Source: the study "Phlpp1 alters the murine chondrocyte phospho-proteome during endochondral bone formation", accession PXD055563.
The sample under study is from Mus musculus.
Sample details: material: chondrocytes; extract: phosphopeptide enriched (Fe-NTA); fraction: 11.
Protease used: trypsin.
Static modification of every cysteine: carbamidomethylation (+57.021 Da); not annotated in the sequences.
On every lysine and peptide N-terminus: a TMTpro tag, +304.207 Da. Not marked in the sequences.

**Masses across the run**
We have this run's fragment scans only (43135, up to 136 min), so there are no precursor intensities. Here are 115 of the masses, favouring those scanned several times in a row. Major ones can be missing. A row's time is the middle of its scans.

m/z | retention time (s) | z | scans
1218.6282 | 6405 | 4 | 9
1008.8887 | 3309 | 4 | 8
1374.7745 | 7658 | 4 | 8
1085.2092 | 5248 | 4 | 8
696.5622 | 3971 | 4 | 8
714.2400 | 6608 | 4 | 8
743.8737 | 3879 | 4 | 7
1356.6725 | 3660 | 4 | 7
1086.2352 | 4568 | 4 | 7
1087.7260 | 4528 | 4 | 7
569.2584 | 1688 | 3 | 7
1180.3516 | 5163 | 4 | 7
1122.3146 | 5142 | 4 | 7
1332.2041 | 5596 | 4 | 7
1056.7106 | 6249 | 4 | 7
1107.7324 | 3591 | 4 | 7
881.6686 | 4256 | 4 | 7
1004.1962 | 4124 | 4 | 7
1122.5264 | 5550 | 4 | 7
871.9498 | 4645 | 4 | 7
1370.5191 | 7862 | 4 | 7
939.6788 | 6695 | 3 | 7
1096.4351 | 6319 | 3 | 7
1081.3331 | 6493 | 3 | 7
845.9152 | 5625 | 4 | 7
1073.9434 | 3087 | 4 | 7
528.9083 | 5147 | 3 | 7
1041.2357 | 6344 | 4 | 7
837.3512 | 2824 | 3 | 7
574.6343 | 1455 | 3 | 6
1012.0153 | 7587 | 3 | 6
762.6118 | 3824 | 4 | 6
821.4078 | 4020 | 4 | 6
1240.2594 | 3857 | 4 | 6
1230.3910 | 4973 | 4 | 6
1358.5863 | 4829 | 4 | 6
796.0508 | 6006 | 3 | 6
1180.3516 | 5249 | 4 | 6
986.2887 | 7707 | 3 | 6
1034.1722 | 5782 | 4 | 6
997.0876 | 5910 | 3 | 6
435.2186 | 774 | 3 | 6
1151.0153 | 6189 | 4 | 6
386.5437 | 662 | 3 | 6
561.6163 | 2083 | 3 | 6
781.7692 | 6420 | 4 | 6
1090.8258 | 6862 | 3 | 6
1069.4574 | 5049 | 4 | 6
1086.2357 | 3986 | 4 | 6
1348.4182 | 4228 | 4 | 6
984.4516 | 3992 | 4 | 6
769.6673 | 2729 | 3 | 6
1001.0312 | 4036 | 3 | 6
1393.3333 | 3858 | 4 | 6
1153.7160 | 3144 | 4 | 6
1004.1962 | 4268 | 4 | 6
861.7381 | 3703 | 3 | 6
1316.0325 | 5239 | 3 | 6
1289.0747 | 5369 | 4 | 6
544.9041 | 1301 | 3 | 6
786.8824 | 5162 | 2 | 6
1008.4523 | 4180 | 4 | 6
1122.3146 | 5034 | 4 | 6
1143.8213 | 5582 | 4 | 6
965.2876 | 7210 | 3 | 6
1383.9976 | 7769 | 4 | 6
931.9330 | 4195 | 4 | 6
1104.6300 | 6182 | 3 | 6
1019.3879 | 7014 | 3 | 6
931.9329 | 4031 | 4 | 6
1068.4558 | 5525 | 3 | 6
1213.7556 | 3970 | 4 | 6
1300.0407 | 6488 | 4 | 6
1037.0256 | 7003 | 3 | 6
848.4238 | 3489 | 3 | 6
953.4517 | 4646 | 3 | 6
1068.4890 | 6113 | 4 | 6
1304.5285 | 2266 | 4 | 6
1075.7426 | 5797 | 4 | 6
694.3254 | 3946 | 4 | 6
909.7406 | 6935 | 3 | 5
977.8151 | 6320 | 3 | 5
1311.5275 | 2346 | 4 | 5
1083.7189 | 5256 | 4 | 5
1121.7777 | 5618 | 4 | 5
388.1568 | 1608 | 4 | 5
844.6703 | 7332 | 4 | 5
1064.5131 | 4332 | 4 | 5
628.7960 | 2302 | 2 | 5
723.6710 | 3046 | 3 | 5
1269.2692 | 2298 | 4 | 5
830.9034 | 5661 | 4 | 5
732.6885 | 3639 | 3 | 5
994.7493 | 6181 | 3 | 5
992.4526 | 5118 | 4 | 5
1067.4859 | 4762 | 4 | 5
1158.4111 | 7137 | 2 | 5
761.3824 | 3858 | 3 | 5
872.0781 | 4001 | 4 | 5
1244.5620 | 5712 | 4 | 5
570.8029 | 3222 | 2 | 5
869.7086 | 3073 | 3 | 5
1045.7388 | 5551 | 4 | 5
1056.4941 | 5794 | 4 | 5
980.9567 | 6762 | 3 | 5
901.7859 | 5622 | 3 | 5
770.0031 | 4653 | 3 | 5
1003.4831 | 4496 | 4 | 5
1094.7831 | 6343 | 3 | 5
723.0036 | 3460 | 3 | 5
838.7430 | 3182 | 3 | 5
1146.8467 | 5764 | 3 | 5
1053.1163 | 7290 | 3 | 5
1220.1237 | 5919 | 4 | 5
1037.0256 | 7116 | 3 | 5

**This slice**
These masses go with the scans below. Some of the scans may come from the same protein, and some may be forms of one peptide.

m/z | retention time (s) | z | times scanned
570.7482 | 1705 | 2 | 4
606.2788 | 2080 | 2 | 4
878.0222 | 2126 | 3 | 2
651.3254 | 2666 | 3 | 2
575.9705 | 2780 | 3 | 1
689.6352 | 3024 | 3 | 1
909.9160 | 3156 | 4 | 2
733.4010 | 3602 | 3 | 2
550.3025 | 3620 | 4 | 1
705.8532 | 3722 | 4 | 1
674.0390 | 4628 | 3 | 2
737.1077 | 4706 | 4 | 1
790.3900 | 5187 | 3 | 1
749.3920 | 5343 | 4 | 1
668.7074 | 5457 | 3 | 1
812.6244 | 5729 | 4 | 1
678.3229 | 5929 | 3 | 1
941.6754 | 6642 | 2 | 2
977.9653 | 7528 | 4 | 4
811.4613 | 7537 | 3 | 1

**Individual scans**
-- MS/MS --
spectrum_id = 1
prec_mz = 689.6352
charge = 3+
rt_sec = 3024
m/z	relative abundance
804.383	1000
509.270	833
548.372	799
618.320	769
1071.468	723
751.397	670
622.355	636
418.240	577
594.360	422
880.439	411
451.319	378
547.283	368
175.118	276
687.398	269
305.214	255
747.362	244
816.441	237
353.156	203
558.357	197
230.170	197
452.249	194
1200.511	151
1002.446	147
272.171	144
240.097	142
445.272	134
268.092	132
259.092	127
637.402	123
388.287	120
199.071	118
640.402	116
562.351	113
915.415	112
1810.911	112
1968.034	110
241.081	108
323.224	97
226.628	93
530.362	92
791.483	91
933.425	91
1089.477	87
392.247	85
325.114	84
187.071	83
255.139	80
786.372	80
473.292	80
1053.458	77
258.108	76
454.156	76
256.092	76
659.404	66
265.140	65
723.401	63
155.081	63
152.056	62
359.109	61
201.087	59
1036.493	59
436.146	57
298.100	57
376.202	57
Sequences that fit:
1) M(ox)GLEESS(ph)EGEAEGSVR: fairly high
2) M(ox)GLEES(ph)SEGEAEGSVR: very low
Positional isomers that this scan does not fully resolve.
Source protein: HIRA-interacting protein 3 (Hirip3, Q8BLH7)
Ions assigned (best match): 175.118 (y1), 187.071 (internal EG), 201.087 (internal EA), 240.097 (internal GEA-18), 241.081 (internal EE-18), 258.108 (internal GEA), 259.092 (internal EE), 265.140 (y5-18^2+), 305.214 (cleaved tag), 418.240 (y4), 445.272 (b2-64), 452.249 (b1), 509.270 (b2), 547.283 (y5), 558.357 (b3-64), 594.360 (a3), 618.320 (y6), 622.355 (b3), 687.398 (b4-64), 723.401 (a4), 747.362 (y7), 751.397 (b4), 786.372 (y8-18), 804.383 (y8), 816.441 (b5-64), 880.439 (b5), 915.415 (y9-18), 933.425 (y9), 1002.446 (y10-98), 1036.493 (b7-98), 1089.477 (y11-98)

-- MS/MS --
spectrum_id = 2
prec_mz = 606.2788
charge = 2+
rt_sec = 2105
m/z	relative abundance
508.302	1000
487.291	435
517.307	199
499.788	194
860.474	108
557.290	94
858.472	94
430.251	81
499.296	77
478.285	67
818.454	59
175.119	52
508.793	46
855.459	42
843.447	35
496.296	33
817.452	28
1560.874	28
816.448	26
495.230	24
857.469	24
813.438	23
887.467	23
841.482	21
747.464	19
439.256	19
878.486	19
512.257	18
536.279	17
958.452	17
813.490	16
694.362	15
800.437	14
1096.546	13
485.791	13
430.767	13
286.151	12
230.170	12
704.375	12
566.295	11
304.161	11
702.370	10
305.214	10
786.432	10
Sequences that fit: no peptide assigned

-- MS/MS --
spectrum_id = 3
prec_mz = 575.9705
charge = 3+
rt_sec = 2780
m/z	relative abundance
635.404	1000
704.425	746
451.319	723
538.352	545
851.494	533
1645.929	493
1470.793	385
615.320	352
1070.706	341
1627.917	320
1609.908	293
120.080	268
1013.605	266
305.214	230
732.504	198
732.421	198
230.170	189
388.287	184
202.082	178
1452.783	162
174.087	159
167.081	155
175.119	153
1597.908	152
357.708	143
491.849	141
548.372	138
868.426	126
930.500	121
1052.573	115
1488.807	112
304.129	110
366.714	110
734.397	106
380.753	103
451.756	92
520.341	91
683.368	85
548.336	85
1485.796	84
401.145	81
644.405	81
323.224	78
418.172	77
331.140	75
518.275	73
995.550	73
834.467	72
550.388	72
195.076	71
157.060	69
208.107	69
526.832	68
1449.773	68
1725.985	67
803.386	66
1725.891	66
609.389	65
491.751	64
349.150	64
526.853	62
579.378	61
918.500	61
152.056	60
Sequences that fit:
1) RSIVPSS(ph)PQSQR: medium
2) RSIVPS(ph)SPQSQR: very low
Positional isomers that this scan does not fully resolve.
Source protein: Stromal interaction molecule 2 (Stim2, P83093)
Ions assigned (best match): 175.119 (y1), 305.214 (cleaved tag), 380.753 (b4^2+), 518.275 (y4), 615.320 (y5), 644.405 (b3-17), 868.426 (y8-98), 1013.605 (b7-98), 1725.891 (precursor)

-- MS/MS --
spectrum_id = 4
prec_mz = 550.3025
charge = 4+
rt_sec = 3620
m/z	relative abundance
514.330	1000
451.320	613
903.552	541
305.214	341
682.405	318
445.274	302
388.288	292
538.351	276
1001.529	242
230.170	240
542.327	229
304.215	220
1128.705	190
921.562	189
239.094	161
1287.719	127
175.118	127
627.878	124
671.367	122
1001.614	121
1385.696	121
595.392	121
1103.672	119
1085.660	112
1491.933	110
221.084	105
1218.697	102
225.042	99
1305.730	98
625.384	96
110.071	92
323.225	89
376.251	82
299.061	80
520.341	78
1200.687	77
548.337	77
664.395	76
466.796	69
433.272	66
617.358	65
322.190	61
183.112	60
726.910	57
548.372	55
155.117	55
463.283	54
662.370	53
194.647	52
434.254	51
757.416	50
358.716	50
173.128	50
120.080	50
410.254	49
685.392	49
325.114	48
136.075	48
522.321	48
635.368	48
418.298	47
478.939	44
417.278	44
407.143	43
Sequences that fit:
1) AS(ph)PEKDSLGSSK: high
Source protein: Homeobox protein Hox-A10 (Hoxa10, P31310)
Ions assigned: 305.214 (cleaved tag), 376.251 (b1), 445.274 (b2-98), 451.320 (y1), 520.341 (y2-18), 538.351 (y2), 542.327 (b3-98), 617.358 (internal KDS-18), 625.384 (y3), 635.368 (internal KDS), 664.395 (y4-18), 671.367 (b4-98), 682.405 (y4), 1103.672 (b5-98), 1218.697 (b6-98), 1305.730 (b7-98), 1385.696 (b7-18)

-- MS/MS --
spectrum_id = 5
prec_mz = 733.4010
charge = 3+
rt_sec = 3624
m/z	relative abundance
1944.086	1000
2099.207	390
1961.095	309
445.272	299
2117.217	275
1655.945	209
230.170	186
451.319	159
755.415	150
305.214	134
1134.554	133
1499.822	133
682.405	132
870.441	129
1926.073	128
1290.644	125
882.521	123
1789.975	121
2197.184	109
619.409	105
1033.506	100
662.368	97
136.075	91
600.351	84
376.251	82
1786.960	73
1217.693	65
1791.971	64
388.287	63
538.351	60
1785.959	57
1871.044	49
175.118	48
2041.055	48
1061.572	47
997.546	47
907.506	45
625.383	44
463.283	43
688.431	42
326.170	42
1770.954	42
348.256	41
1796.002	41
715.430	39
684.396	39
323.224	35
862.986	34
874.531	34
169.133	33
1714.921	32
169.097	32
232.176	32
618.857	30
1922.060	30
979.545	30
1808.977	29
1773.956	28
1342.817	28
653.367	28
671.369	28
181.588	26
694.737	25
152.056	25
The same neutral mass as scan 4, at another charge and at about the same time. Recurring here: that scan's b1, y1, y2, y3 and y4.
Sequences that fit:
1) AS(ph)PEKDSLGSSK: high
Source protein: Homeobox protein Hox-A10 (Hoxa10, P31310)
Ions assigned: 305.214 (cleaved tag), 348.256 (a1), 376.251 (b1), 445.272 (b2-98), 451.319 (y1), 538.351 (y2), 625.383 (y3), 653.367 (b7-98^2+), 671.369 (b4-98), 682.405 (y4), 715.430 (y8^2+), 862.986 (y11-98^2+), 882.521 (y6), 979.545 (y7-18), 997.546 (y7), 1655.945 (y10)

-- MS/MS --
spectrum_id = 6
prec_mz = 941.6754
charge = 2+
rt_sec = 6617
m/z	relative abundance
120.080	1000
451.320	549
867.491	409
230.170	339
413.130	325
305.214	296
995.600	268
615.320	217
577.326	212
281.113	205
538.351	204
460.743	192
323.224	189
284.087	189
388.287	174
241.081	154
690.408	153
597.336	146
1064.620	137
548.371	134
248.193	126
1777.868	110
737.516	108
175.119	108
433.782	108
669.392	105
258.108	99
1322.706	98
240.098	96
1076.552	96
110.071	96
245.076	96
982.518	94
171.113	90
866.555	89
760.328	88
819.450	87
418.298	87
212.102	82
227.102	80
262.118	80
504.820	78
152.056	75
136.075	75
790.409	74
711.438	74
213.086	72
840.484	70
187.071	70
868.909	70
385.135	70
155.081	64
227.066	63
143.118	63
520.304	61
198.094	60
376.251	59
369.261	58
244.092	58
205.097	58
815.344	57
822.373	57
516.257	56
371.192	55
Sequences that fit: unidentified

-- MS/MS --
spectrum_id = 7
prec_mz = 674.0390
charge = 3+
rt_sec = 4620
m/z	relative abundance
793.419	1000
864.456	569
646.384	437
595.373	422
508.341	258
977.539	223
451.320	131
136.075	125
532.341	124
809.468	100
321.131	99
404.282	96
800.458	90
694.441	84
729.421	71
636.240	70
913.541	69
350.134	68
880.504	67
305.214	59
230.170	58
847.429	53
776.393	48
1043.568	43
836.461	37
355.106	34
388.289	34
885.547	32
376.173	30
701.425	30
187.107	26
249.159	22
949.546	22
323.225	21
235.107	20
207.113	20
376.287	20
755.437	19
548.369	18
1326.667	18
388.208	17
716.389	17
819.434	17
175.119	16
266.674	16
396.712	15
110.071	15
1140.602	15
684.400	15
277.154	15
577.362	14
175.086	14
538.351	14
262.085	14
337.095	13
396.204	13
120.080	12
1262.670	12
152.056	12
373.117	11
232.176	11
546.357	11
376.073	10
Sequences that fit:
1) VQNM(ox)ALYADVSGK: high
Source protein: Translocon-associated protein subunit delta (Ssr4, Q62186)
Ions assigned: 136.075 (imm(Y)), 187.107 (internal VS), 207.113 (internal YA-28), 235.107 (internal YA), 249.159 (internal LY-28), 262.085 (internal NM(ox)), 277.154 (internal LY), 305.214 (cleaved tag), 350.134 (internal YAD), 376.287 (a1), 404.282 (b1), 451.320 (y1), 508.341 (y2), 532.341 (b2), 577.362 (y3-18), 595.373 (y3), 646.384 (b3), 694.441 (y4), 729.421 (b4-64), 776.393 (b4-17), 793.419 (b4), 800.458 (b5-64), 809.468 (y5), 836.461 (a5), 847.429 (b5-17), 864.456 (b5), 880.504 (y6), 913.541 (b6-64), 949.546 (a6), 977.539 (b6), 1043.568 (y7), 1140.602 (b7), 1262.670 (b9-64), 1326.667 (b9)

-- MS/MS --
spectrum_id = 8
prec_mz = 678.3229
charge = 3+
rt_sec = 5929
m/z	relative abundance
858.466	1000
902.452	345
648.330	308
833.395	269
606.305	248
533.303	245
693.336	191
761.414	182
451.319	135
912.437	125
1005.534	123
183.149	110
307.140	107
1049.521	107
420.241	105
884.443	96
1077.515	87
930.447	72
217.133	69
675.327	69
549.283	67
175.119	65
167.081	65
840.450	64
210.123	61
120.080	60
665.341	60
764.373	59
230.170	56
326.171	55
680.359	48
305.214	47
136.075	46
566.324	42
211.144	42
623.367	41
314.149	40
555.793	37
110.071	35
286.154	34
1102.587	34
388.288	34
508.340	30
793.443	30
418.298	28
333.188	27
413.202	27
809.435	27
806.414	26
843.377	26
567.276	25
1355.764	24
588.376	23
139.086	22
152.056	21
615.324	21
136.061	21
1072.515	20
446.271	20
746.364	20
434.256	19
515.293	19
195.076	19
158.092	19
Sequences that fit:
1) DEGSAS(ph)PFPLDSLASR: high
Source protein: Stonin-1 (Ston1, Q8CDJ8)
Ions assigned: 120.080 (imm(F)), 158.092 (y1-17), 175.119 (y1), 183.149 (internal PL-28), 211.144 (internal PL), 305.214 (cleaved tag), 326.171 (internal PLD), 333.188 (y3), 413.202 (internal PLDS), 420.241 (b1), 446.271 (y4), 515.293 (y5-18), 533.303 (y5), 549.283 (b2), 606.305 (b3), 648.330 (y6), 665.341 (y13-98^2+), 675.327 (b4-18), 693.336 (b4), 746.364 (b5-18), 761.414 (y7), 764.373 (b5), 833.395 (b6-98), 840.450 (y8-18), 858.466 (y8), 930.447 (b7-98), 1005.534 (y9), 1077.515 (b8-98), 1102.587 (y10)

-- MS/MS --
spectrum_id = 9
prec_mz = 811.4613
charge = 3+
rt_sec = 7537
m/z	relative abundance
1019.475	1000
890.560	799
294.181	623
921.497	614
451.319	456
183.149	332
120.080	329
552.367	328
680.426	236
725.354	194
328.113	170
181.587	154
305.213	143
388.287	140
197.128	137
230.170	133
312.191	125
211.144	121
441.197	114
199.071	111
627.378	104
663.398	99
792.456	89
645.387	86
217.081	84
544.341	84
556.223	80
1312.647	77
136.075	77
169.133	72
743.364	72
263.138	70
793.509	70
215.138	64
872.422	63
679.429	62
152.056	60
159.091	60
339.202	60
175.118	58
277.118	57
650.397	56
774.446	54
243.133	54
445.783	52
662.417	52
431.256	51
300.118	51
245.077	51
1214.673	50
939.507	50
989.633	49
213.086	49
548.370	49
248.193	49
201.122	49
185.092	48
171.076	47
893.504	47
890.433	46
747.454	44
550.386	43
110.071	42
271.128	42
Sequences that fit:
1) GS(ph)LTFEPLTLVPIQTK: high
Source protein: Xaa-Pro aminopeptidase 1 (Xpnpep1, Q6P1B1)
Ions assigned: 120.080 (imm(F)), 169.133 (internal VP-28), 183.149 (internal PL-28), 197.128 (internal VP), 211.144 (internal PL), 215.138 (internal LT), 277.118 (internal FE), 294.181 (internal PLT-18), 305.213 (cleaved tag), 312.191 (internal PLT), 339.202 (internal PIQ), 431.256 (b2-98), 445.783 (y5^2+), 451.319 (y1), 544.341 (b3-98), 552.367 (y2), 645.387 (b4-98), 662.417 (y3-18), 663.398 (y3-17), 680.426 (y3), 725.354 (b4-18), 743.364 (b4), 792.456 (b5-98), 793.509 (y4), 872.422 (b5-18), 890.433 (b5), 890.560 (y5), 921.497 (b6-98), 989.633 (y6), 1019.475 (b6), 1312.647 (b9-18)

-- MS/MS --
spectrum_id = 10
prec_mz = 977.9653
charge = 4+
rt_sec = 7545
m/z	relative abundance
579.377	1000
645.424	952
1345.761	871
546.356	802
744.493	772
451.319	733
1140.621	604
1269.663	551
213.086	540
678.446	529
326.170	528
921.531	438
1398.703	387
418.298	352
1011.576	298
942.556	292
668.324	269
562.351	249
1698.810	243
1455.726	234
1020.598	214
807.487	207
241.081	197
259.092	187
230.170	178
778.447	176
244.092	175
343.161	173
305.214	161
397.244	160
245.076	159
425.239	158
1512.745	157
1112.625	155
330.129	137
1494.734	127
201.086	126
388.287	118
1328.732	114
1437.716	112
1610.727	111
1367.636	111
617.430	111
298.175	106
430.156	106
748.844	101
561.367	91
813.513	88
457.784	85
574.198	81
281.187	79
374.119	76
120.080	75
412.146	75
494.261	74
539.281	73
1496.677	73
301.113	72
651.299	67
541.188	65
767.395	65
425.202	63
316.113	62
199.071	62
Sequences that fit:
1) EGGT(ph)VGSGDSSEEGEAEKEGGTVGSGDSSEK selected as M+1: very low
Source protein: HIRA-interacting protein 3 (Hirip3, Q8BLH7), if the peptide is right
Ions assigned: 305.214 (cleaved tag), 451.319 (y1), 562.351 (y2-18), 748.844 (y13-17^2+), 1367.636 (y12-17), 1496.677 (y13-17)

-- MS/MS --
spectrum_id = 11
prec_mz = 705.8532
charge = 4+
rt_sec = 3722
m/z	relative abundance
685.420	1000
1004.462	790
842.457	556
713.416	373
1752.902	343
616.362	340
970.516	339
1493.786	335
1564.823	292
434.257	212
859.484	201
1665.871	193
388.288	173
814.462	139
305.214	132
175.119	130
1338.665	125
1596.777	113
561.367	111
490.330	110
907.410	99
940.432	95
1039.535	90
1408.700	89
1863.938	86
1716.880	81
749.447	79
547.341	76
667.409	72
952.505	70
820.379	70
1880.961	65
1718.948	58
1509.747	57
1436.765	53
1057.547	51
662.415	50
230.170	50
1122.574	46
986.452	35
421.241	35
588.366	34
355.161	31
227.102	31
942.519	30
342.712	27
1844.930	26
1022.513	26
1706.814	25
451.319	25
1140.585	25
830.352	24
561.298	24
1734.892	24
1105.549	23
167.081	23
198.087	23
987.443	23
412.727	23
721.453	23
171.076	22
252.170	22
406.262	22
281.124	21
Sequences that fit:
1) ELS(ph)PEQSTAGKPSDGSSALDR: high
Source protein: Guanine nucleotide-binding protein-like 3 (Gnl3, Q8CI11)
Ions assigned: 175.119 (y1), 227.102 (internal PE), 305.214 (cleaved tag), 355.161 (internal PEQ), 406.262 (a1), 434.257 (b1), 490.330 (internal GK), 547.341 (b2), 561.298 (y5), 561.367 (internal AGK), 616.362 (b3-98), 662.415 (internal TAGK), 713.416 (b4-98), 820.379 (y8), 842.457 (b5-98), 907.410 (y9), 940.432 (b5), 970.516 (b6-98), 986.452 (y10-18), 987.443 (y10-17), 1004.462 (y10), 1057.547 (b7-98), 1436.765 (y11), 1493.786 (y12), 1564.823 (y13), 1665.871 (y14), 1718.948 (b11-98), 1734.892 (y15-18), 1752.902 (y15), 1863.938 (y16-17), 1880.961 (y16)

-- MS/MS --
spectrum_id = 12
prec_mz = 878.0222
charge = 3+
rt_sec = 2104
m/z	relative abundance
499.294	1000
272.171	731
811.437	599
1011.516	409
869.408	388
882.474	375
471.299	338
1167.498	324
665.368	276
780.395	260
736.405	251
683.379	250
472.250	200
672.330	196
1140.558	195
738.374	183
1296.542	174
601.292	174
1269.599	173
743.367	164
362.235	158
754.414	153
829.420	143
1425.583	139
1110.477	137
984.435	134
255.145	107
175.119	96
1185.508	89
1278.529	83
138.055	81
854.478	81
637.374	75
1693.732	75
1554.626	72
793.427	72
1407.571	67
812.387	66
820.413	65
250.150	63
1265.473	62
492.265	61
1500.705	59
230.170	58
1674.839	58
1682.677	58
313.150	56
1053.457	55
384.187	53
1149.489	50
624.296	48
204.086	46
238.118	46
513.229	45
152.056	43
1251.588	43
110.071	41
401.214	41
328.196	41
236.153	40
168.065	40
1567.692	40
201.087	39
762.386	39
Sequences that fit:
1) GHPSAGAEEEGGS(ph)DGS(ph)AAEAEPR: high
Source protein: Eukaryotic translation initiation factor 3 subunit B (Eif3b, Q8JZQ9)
Ions assigned: 110.071 (imm(H)), 175.119 (y1), 201.087 (internal AE), 250.150 (b2^2+), 255.145 (y2-17), 272.171 (y2), 313.150 (internal PSAG), 362.235 (b1), 384.187 (y3-17), 401.214 (y3), 471.299 (a2), 472.250 (y4), 499.294 (b2), 513.229 (internal PSAGAE), 601.292 (y5), 665.368 (b4-18), 672.330 (y6), 683.379 (b4), 736.405 (b5-18), 743.367 (y7), 754.414 (b5), 793.427 (b6-18), 811.437 (b6), 812.387 (y8-98), 854.478 (a7), 869.408 (y9-98), 882.474 (b7), 984.435 (y10-98), 1011.516 (b8), 1140.558 (b9), 1251.588 (b10-18), 1265.473 (y13-98), 1269.599 (b10), 1567.692 (b14-98)

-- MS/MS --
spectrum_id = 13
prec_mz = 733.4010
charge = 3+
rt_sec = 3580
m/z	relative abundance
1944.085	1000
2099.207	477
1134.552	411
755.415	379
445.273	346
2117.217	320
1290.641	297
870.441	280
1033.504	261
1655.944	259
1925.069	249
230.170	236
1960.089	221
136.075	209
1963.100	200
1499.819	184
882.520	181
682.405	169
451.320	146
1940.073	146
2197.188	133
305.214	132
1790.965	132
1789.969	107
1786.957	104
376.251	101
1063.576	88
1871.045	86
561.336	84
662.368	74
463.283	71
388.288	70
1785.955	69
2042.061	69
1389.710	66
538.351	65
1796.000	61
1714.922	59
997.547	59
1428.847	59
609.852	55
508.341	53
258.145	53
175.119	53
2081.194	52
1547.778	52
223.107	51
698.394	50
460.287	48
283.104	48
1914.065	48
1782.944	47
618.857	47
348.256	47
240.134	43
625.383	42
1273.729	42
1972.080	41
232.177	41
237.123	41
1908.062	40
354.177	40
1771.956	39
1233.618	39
The same precursor as scan 5. The peaks in common include scan 5's b1, y1, y2, y3, y4, y6, y7 and y10.
Sequences that fit:
1) AS(ph)PEKDSLGSSK: high
Source protein: Homeobox protein Hox-A10 (Hoxa10, P31310)
Ions assigned: 305.214 (cleaved tag), 348.256 (a1), 376.251 (b1), 445.273 (b2-98), 451.320 (y1), 538.351 (y2), 609.852 (b6-98^2+), 625.383 (y3), 682.405 (y4), 882.520 (y6), 997.547 (y7), 1655.944 (y10)

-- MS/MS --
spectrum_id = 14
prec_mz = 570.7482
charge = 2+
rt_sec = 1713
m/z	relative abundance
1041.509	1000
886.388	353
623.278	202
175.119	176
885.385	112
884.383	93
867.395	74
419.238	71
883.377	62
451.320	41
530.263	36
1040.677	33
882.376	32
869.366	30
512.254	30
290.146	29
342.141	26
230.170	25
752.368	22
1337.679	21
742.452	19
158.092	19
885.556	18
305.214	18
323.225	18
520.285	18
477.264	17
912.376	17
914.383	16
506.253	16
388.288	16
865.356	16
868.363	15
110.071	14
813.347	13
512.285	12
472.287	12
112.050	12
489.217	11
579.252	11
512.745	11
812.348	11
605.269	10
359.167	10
Sequences that fit: none found

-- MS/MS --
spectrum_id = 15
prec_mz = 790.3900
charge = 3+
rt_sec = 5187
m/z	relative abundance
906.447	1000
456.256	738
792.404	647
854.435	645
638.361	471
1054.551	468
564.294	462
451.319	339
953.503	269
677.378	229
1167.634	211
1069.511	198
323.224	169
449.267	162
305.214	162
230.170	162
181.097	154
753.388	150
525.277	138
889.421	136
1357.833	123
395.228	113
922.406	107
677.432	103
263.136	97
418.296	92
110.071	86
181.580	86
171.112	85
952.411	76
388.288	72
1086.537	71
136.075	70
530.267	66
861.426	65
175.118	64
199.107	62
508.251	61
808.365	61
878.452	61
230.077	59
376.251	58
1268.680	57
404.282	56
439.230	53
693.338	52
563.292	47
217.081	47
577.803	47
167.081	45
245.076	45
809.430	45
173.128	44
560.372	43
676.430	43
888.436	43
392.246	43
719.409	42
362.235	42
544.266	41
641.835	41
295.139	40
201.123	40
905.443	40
Sequences that fit:
1) GSDIDNPTLTVTDIS(ph)PPSR: high
Source protein: Mitogen-activated protein kinase kinase kinase 2 (Map3k2, Q61083)
Ions assigned: 171.112 (internal PT-28), 173.128 (internal TV-28), 175.118 (y1), 181.097 (internal PT-18), 199.107 (internal PT), 201.123 (internal TV), 217.081 (internal TD), 230.077 (internal DN), 305.214 (cleaved tag), 362.235 (b1), 439.230 (y4-17), 449.267 (b2), 456.256 (y4), 525.277 (y5-98), 564.294 (b3), 638.361 (y6-98), 677.378 (b4), 753.388 (y7-98), 792.404 (b5), 854.435 (y8-98), 878.452 (a6), 888.436 (b6-18), 889.421 (b6-17), 906.447 (b6), 952.411 (y8), 953.503 (y9-98), 1054.551 (y10-98), 1086.537 (b8-18), 1167.634 (y11-98), 1268.680 (y12-98)

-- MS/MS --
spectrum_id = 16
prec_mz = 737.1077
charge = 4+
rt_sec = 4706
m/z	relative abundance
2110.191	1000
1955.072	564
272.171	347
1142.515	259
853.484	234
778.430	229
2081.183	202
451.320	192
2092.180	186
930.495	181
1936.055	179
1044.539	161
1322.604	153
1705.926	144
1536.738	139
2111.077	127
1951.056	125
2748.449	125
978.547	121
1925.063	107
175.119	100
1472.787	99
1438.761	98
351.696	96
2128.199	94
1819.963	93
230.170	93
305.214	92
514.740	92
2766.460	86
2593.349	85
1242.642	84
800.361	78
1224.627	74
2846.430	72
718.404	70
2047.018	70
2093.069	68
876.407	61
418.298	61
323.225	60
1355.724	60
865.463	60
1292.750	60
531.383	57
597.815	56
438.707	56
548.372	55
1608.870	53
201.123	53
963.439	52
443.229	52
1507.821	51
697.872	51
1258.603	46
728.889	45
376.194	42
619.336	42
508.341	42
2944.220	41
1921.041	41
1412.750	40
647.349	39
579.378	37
Sequences that fit:
1) RGS(ph)DIDNPTLTVTDISPPSRS(ph)PR: medium
2) RGS(ph)DIDNPTLTVTDISPPS(ph)RSPR: very low
Positional isomers that this scan does not fully resolve.
Source protein: Mitogen-activated protein kinase kinase kinase 2 (Map3k2, Q61083)
Ions assigned (best match): 175.119 (y1), 272.171 (y2), 305.214 (cleaved tag), 351.696 (b4-98^2+), 438.707 (y7^2+), 514.740 (b6^2+), 597.815 (y11-98^2+), 647.349 (y12-98^2+), 697.872 (y13-98^2+), 728.889 (b11-98^2+), 778.430 (y7-98), 800.361 (b4), 865.463 (y8-98), 876.407 (y7), 930.495 (b6-98), 963.439 (y8), 978.547 (y9-98), 1044.539 (b7-98), 1142.515 (b7), 1242.642 (b9-98), 1322.604 (b9-18), 1355.724 (b10-98), 1507.821 (y14-98), 1536.738 (b11-18), 1608.870 (y15-98), 1705.926 (y16-98), 1819.963 (y17-98)

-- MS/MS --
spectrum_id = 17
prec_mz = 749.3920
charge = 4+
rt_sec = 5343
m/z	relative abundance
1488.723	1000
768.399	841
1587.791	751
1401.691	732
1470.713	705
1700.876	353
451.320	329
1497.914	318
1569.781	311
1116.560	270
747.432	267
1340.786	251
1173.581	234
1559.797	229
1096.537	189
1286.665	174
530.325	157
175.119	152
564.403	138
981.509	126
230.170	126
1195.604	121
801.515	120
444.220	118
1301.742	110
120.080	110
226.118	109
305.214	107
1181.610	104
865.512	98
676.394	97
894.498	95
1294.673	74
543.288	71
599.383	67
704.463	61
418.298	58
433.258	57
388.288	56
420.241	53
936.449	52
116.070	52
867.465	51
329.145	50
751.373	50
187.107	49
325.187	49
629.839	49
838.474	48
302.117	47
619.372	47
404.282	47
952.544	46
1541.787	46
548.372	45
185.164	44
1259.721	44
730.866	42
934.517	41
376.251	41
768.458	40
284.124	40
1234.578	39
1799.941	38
Sequences that fit:
1) DRPQEADGIDSVIVVDNVPQVGPDR: high
Source protein: Eukaryotic translation initiation factor 3 subunit B (Eif3b, Q8JZQ9)
Ions assigned: 175.119 (y1), 187.107 (internal SV), 226.118 (internal PQ), 305.214 (cleaved tag), 325.187 (internal VPQ), 329.145 (internal QEA), 420.241 (b1), 444.220 (y4), 543.288 (y5), 751.373 (y7-17), 768.399 (y7), 867.465 (y8), 981.509 (y9), 1096.537 (y10), 1116.560 (b7), 1173.581 (b8), 1195.604 (y11), 1286.665 (b9), 1294.673 (y12), 1401.691 (b10), 1470.713 (b11-18), 1488.723 (b11), 1559.797 (a12), 1569.781 (b12-18), 1587.791 (b12), 1700.876 (b13), 1799.941 (b14)
Further peaks fit a co-eluting peptide: VTNGAFTGEISPGM(ox)IK/3 at m/z 749.42, with 451.320 (y1), 564.403 (y2), 619.372 (b3), 676.394 (b4), 747.432 (b5), 768.458 (y4), 865.512 (y5), 894.498 (b6), 952.544 (y6), 1181.610 (b9)

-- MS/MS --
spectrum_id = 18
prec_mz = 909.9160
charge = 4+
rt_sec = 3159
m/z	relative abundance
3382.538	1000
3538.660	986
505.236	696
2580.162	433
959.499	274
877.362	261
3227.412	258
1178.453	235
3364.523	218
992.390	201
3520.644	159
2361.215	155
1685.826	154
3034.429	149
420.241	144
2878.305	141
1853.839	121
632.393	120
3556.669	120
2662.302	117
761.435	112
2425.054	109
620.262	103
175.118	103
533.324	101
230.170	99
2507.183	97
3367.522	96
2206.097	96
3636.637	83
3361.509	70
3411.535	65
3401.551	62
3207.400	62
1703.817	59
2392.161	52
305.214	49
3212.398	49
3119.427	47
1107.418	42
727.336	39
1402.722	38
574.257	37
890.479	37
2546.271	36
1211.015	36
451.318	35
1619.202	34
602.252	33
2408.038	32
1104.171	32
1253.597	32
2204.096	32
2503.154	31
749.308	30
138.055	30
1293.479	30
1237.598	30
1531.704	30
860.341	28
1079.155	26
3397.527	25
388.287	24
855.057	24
Sequences that fit:
1) DIVEESPRQT(ph)EDKQDADDQEN(deam)GSGER: fairly high
Source protein: Guanine nucleotide-binding protein-like 3 (Gnl3, Q8CI11)
Ions assigned: 175.118 (y1), 305.214 (cleaved tag), 420.241 (b1), 505.236 (y5), 533.324 (b2), 602.252 (y6-18), 620.262 (y6), 632.393 (b3), 749.308 (y7), 761.435 (b4), 860.341 (y8-17), 877.362 (y8), 890.479 (b5), 959.499 (b6-18), 992.390 (y9), 1107.418 (y10), 1178.453 (y11), 1293.479 (y12), 1685.826 (b12-98), 1853.839 (y14), 2361.215 (b15-98), 2662.302 (b18-98), 3034.429 (b21-98), 3119.427 (y25-98), 3364.523 (b25-98), 3636.637 (precursor)

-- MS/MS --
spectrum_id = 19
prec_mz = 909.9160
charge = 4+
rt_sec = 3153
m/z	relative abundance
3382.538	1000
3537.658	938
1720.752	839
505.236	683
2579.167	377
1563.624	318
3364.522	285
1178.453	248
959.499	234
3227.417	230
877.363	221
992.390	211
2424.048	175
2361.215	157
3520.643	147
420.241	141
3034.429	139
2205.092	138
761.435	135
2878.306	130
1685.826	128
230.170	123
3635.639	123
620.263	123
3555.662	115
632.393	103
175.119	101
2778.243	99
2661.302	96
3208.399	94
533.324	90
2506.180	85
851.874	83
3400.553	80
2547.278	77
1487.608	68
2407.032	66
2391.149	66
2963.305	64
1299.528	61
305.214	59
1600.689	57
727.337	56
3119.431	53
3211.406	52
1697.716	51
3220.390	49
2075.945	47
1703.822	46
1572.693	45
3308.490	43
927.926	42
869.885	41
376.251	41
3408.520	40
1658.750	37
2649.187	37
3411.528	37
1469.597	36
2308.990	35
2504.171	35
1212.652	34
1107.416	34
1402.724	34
The same precursor as scan 18 and at about the same time. A modification may sit on another residue here, which would move the fragments between the two sites. Shared peaks include that scan's b4, y1, y5, y6, y8, y9, y10 and y11.
Sequences that fit:
1) DIVEES(ph)PRQTEDKQDADDQEN(deam)GSGER: fairly high
Source protein: Guanine nucleotide-binding protein-like 3 (Gnl3, Q8CI11)
Ions assigned: 175.119 (y1), 305.214 (cleaved tag), 420.241 (b1), 505.236 (y5), 533.324 (b2), 620.263 (y6), 632.393 (b3), 727.337 (internal PRQTED), 761.435 (b4), 877.363 (y8), 959.499 (b6-98), 992.390 (y9), 1107.416 (y10), 1178.453 (y11), 1212.652 (b8-98), 1600.689 (y25-17^2+), 1685.826 (b12-98), 2308.990 (y18-18), 2361.215 (b15-98), 2547.278 (b17-98), 2649.187 (y21-98), 2778.243 (y22-98), 3034.429 (b21-98), 3119.431 (y25-98), 3364.522 (b25-98)

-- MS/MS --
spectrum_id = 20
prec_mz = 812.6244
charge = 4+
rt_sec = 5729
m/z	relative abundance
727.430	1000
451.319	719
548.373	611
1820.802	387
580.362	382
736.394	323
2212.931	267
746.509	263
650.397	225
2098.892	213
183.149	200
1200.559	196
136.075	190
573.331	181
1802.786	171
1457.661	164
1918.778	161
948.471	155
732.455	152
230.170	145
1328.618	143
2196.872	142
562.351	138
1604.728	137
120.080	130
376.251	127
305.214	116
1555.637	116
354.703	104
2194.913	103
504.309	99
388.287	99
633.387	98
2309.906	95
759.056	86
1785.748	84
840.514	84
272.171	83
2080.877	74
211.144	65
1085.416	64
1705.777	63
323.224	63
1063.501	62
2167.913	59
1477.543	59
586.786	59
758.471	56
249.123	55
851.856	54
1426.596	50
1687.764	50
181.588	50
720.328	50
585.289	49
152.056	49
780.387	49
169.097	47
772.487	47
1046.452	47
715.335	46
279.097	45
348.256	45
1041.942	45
Sequences that fit:
1) AQSYPDN(deam)HQEFT(ph)DYDNPIFEK: medium
2) AQSYPDNHQ(deam)EFT(ph)DYDNPIFEK: very low
Source protein: Mitogen-activated protein kinase kinase kinase 2 (Map3k2, Q61083)
Ions assigned (best match): 120.080 (imm(F)), 136.075 (imm(Y)), 183.149 (internal PI-28), 211.144 (internal PI), 279.097 (internal DY), 305.214 (cleaved tag), 348.256 (a1), 376.251 (b1), 451.319 (y1), 504.309 (b2), 562.351 (y2-18), 573.331 (b3-18), 580.362 (y2), 727.430 (y3), 736.394 (b4-18), 840.514 (y4), 948.471 (b6-18), 1063.501 (b7-18), 1200.559 (b8-18), 1328.618 (b9-18), 1457.661 (b10-18), 1604.728 (b11-18), 1705.777 (b12-98), 1785.748 (b12-18), 1820.802 (b13-98), 1918.778 (b13), 2098.892 (b15-98), 2196.872 (b15), 2212.931 (b16-98)

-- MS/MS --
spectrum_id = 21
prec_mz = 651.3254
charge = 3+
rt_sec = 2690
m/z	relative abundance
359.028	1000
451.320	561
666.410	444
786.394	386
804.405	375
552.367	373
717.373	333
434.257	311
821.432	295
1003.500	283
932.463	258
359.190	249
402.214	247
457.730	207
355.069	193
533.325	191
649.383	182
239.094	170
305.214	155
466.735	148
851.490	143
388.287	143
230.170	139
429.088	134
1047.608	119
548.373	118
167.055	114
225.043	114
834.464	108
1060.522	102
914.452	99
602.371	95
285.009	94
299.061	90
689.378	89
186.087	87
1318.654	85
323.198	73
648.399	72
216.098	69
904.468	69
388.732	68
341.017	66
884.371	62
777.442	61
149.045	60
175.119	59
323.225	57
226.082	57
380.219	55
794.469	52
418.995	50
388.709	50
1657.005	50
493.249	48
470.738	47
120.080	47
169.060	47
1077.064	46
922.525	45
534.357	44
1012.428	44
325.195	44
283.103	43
Sequences that fit:
1) EVS(ph)DSQAGQNTK: high
Source protein: HIRA-interacting protein 3 (Hirip3, Q8BLH7)
Ions assigned: 186.087 (internal GQ), 216.098 (internal SQ), 305.214 (cleaved tag), 325.195 (y3-17^2+), 388.732 (y4-18^2+), 434.257 (b1), 451.320 (y1), 533.325 (b2), 534.357 (y2-18), 552.367 (y2), 648.399 (y3-18), 649.383 (y3-17), 666.410 (y3), 717.373 (b4-98), 777.442 (y4-17), 794.469 (y4), 804.405 (b5-98), 834.464 (y5-17), 851.490 (y5), 884.371 (b5-18), 922.525 (y6), 932.463 (b6-98), 1003.500 (b7-98), 1012.428 (b6-18), 1060.522 (b8-98)

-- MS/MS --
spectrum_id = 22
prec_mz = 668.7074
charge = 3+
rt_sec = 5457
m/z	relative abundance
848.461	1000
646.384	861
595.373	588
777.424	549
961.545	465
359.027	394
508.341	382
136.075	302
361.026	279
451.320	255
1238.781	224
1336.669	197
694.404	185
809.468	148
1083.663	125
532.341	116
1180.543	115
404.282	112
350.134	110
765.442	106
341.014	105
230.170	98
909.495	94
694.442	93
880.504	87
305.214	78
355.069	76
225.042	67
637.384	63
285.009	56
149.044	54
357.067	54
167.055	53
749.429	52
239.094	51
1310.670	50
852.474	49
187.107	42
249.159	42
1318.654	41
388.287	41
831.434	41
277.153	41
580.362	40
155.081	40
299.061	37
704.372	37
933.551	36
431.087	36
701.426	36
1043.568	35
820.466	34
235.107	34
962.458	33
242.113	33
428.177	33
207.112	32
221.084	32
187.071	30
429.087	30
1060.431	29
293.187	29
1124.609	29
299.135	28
Compared with scan 7, this peptide measures about 15.99 Da lighter. The peaks in common include that scan's b3, y1, y2, y3, y4, y5, y6 and y7. Moved by the same mass: scan 7's b4 to 777.424, b5 to 848.461, b6 to 961.545, b7 to 1124.609, b9 to 1310.670.
Sequences that fit:
1) VQNMALYADVSGK: high
Source protein: Translocon-associated protein subunit delta (Ssr4, Q62186)
Ions assigned: 136.075 (imm(Y)), 187.071 (internal AD), 187.107 (internal VS), 207.112 (internal YA-28), 235.107 (internal YA), 249.159 (internal LY-28), 277.153 (internal LY), 305.214 (cleaved tag), 350.134 (internal YAD), 404.282 (b1), 451.320 (y1), 508.341 (y2), 532.341 (b2), 595.373 (y3), 646.384 (b3), 694.442 (y4), 749.429 (a4), 777.424 (b4), 809.468 (y5), 820.466 (a5), 831.434 (b5-17), 848.461 (b5), 880.504 (y6), 933.551 (a6), 961.545 (b6), 1043.568 (y7), 1124.609 (b7), 1310.670 (b9)

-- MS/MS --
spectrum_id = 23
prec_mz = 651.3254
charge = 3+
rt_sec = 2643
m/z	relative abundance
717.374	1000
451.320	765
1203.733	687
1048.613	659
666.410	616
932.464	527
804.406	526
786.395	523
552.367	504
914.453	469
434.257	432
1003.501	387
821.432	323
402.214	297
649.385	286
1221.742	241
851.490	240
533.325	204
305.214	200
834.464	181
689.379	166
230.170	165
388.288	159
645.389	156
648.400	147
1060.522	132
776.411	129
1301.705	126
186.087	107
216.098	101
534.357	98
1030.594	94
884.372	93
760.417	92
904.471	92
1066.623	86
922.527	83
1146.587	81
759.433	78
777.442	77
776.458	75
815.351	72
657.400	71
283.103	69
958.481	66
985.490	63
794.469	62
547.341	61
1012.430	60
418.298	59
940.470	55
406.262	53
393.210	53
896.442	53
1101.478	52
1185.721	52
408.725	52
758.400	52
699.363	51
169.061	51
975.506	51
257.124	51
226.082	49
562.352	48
The same precursor as scan 21. Shared peaks include that scan's b1, b2, y1, y2, y3, y4, y5 and y6.
Sequences that fit:
1) EVS(ph)DSQAGQNTK: high
Source protein: HIRA-interacting protein 3 (Hirip3, Q8BLH7)
Ions assigned: 186.087 (internal GQ), 216.098 (internal SQ), 257.124 (internal QAG), 305.214 (cleaved tag), 406.262 (a1), 434.257 (b1), 451.320 (y1), 533.325 (b2), 534.357 (y2-18), 552.367 (y2), 648.400 (y3-18), 649.385 (y3-17), 666.410 (y3), 717.374 (b4-98), 776.458 (y4-18), 777.442 (y4-17), 794.469 (y4), 804.406 (b5-98), 815.351 (b4), 834.464 (y5-17), 851.490 (y5), 884.372 (b5-18), 922.527 (y6), 932.464 (b6-98), 1003.501 (b7-98), 1012.430 (b6-18), 1060.522 (b8-98), 1101.478 (b7)

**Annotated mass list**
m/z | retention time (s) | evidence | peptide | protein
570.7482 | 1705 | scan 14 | unknown | -
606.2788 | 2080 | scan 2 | unknown | -
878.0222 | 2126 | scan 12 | GHPSAGAEEEGGS(ph)DGS(ph)AAEAEPR | Eif3b
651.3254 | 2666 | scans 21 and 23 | EVS(ph)DSQAGQNTK | Hirip3
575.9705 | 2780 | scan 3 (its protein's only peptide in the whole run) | RSIVPSS(ph)PQSQR (site uncertain) | Stim2 (rests on one peptide)
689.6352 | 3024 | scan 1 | M(ox)GLEESS(ph)EGEAEGSVR (site uncertain) | Hirip3
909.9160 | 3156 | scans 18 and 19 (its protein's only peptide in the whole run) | DIVEESPRQT(ph)EDKQDADDQEN(deam)GSGER | Gnl3 (rests on one peptide)
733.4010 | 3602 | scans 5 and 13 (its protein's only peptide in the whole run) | AS(ph)PEKDSLGSSK | Hoxa10 (rests on one peptide)
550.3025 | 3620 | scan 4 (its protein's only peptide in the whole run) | AS(ph)PEKDSLGSSK | Hoxa10 (rests on one peptide)
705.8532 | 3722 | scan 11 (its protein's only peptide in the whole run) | ELS(ph)PEQSTAGKPSDGSSALDR | Gnl3 (rests on one peptide)
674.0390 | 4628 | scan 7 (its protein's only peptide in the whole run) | VQNM(ox)ALYADVSGK | Ssr4 (rests on one peptide)
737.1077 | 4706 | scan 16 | RGS(ph)DIDNPTLTVTDISPPSRS(ph)PR (site uncertain) | Map3k2
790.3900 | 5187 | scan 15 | GSDIDNPTLTVTDIS(ph)PPSR | Map3k2
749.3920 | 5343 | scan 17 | DRPQEADGIDSVIVVDNVPQVGPDR | Eif3b
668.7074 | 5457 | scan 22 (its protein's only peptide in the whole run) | VQNMALYADVSGK | Ssr4 (rests on one peptide)
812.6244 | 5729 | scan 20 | AQSYPDN(deam)HQEFT(ph)DYDNPIFEK (uncertain) | Map3k2
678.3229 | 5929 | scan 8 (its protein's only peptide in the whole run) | DEGSAS(ph)PFPLDSLASR | Ston1 (rests on one peptide)
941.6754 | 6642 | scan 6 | unknown | -
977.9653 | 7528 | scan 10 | EGGT(ph)VGSGDSSEEGEAEKEGGTVGSGDSSEK selected as M+1 (only a guess) | Hirip3, if the peptide is right
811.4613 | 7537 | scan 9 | GS(ph)LTFEPLTLVPIQTK | Xpnpep1

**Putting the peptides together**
- Scans 1, 21 and 23: 2 peptides of HIRA-interacting protein 3 (Hirip3, Q8BLH7). These scans cover residues 147-162 and 394-405 of its 601 residues. Scan 10 may belong here too.
- Scans 11, 18 and 19: 2 peptides of Guanine nucleotide-binding protein-like 3 (Gnl3, Q8CI11). These scans cover residues 463-488 and 503-523 of its 538 residues.
- Scans 12 and 17: 2 peptides of Eukaryotic translation initiation factor 3 subunit B (Eif3b, Q8JZQ9). These scans cover residues 108-130 and 164-188 of its 803 residues.
- Scans 15, 16 and 20: 3 peptides of Mitogen-activated protein kinase kinase kinase 2 (Map3k2, Q61083). These scans cover residues 237-257 and 329-351 of its 619 residues.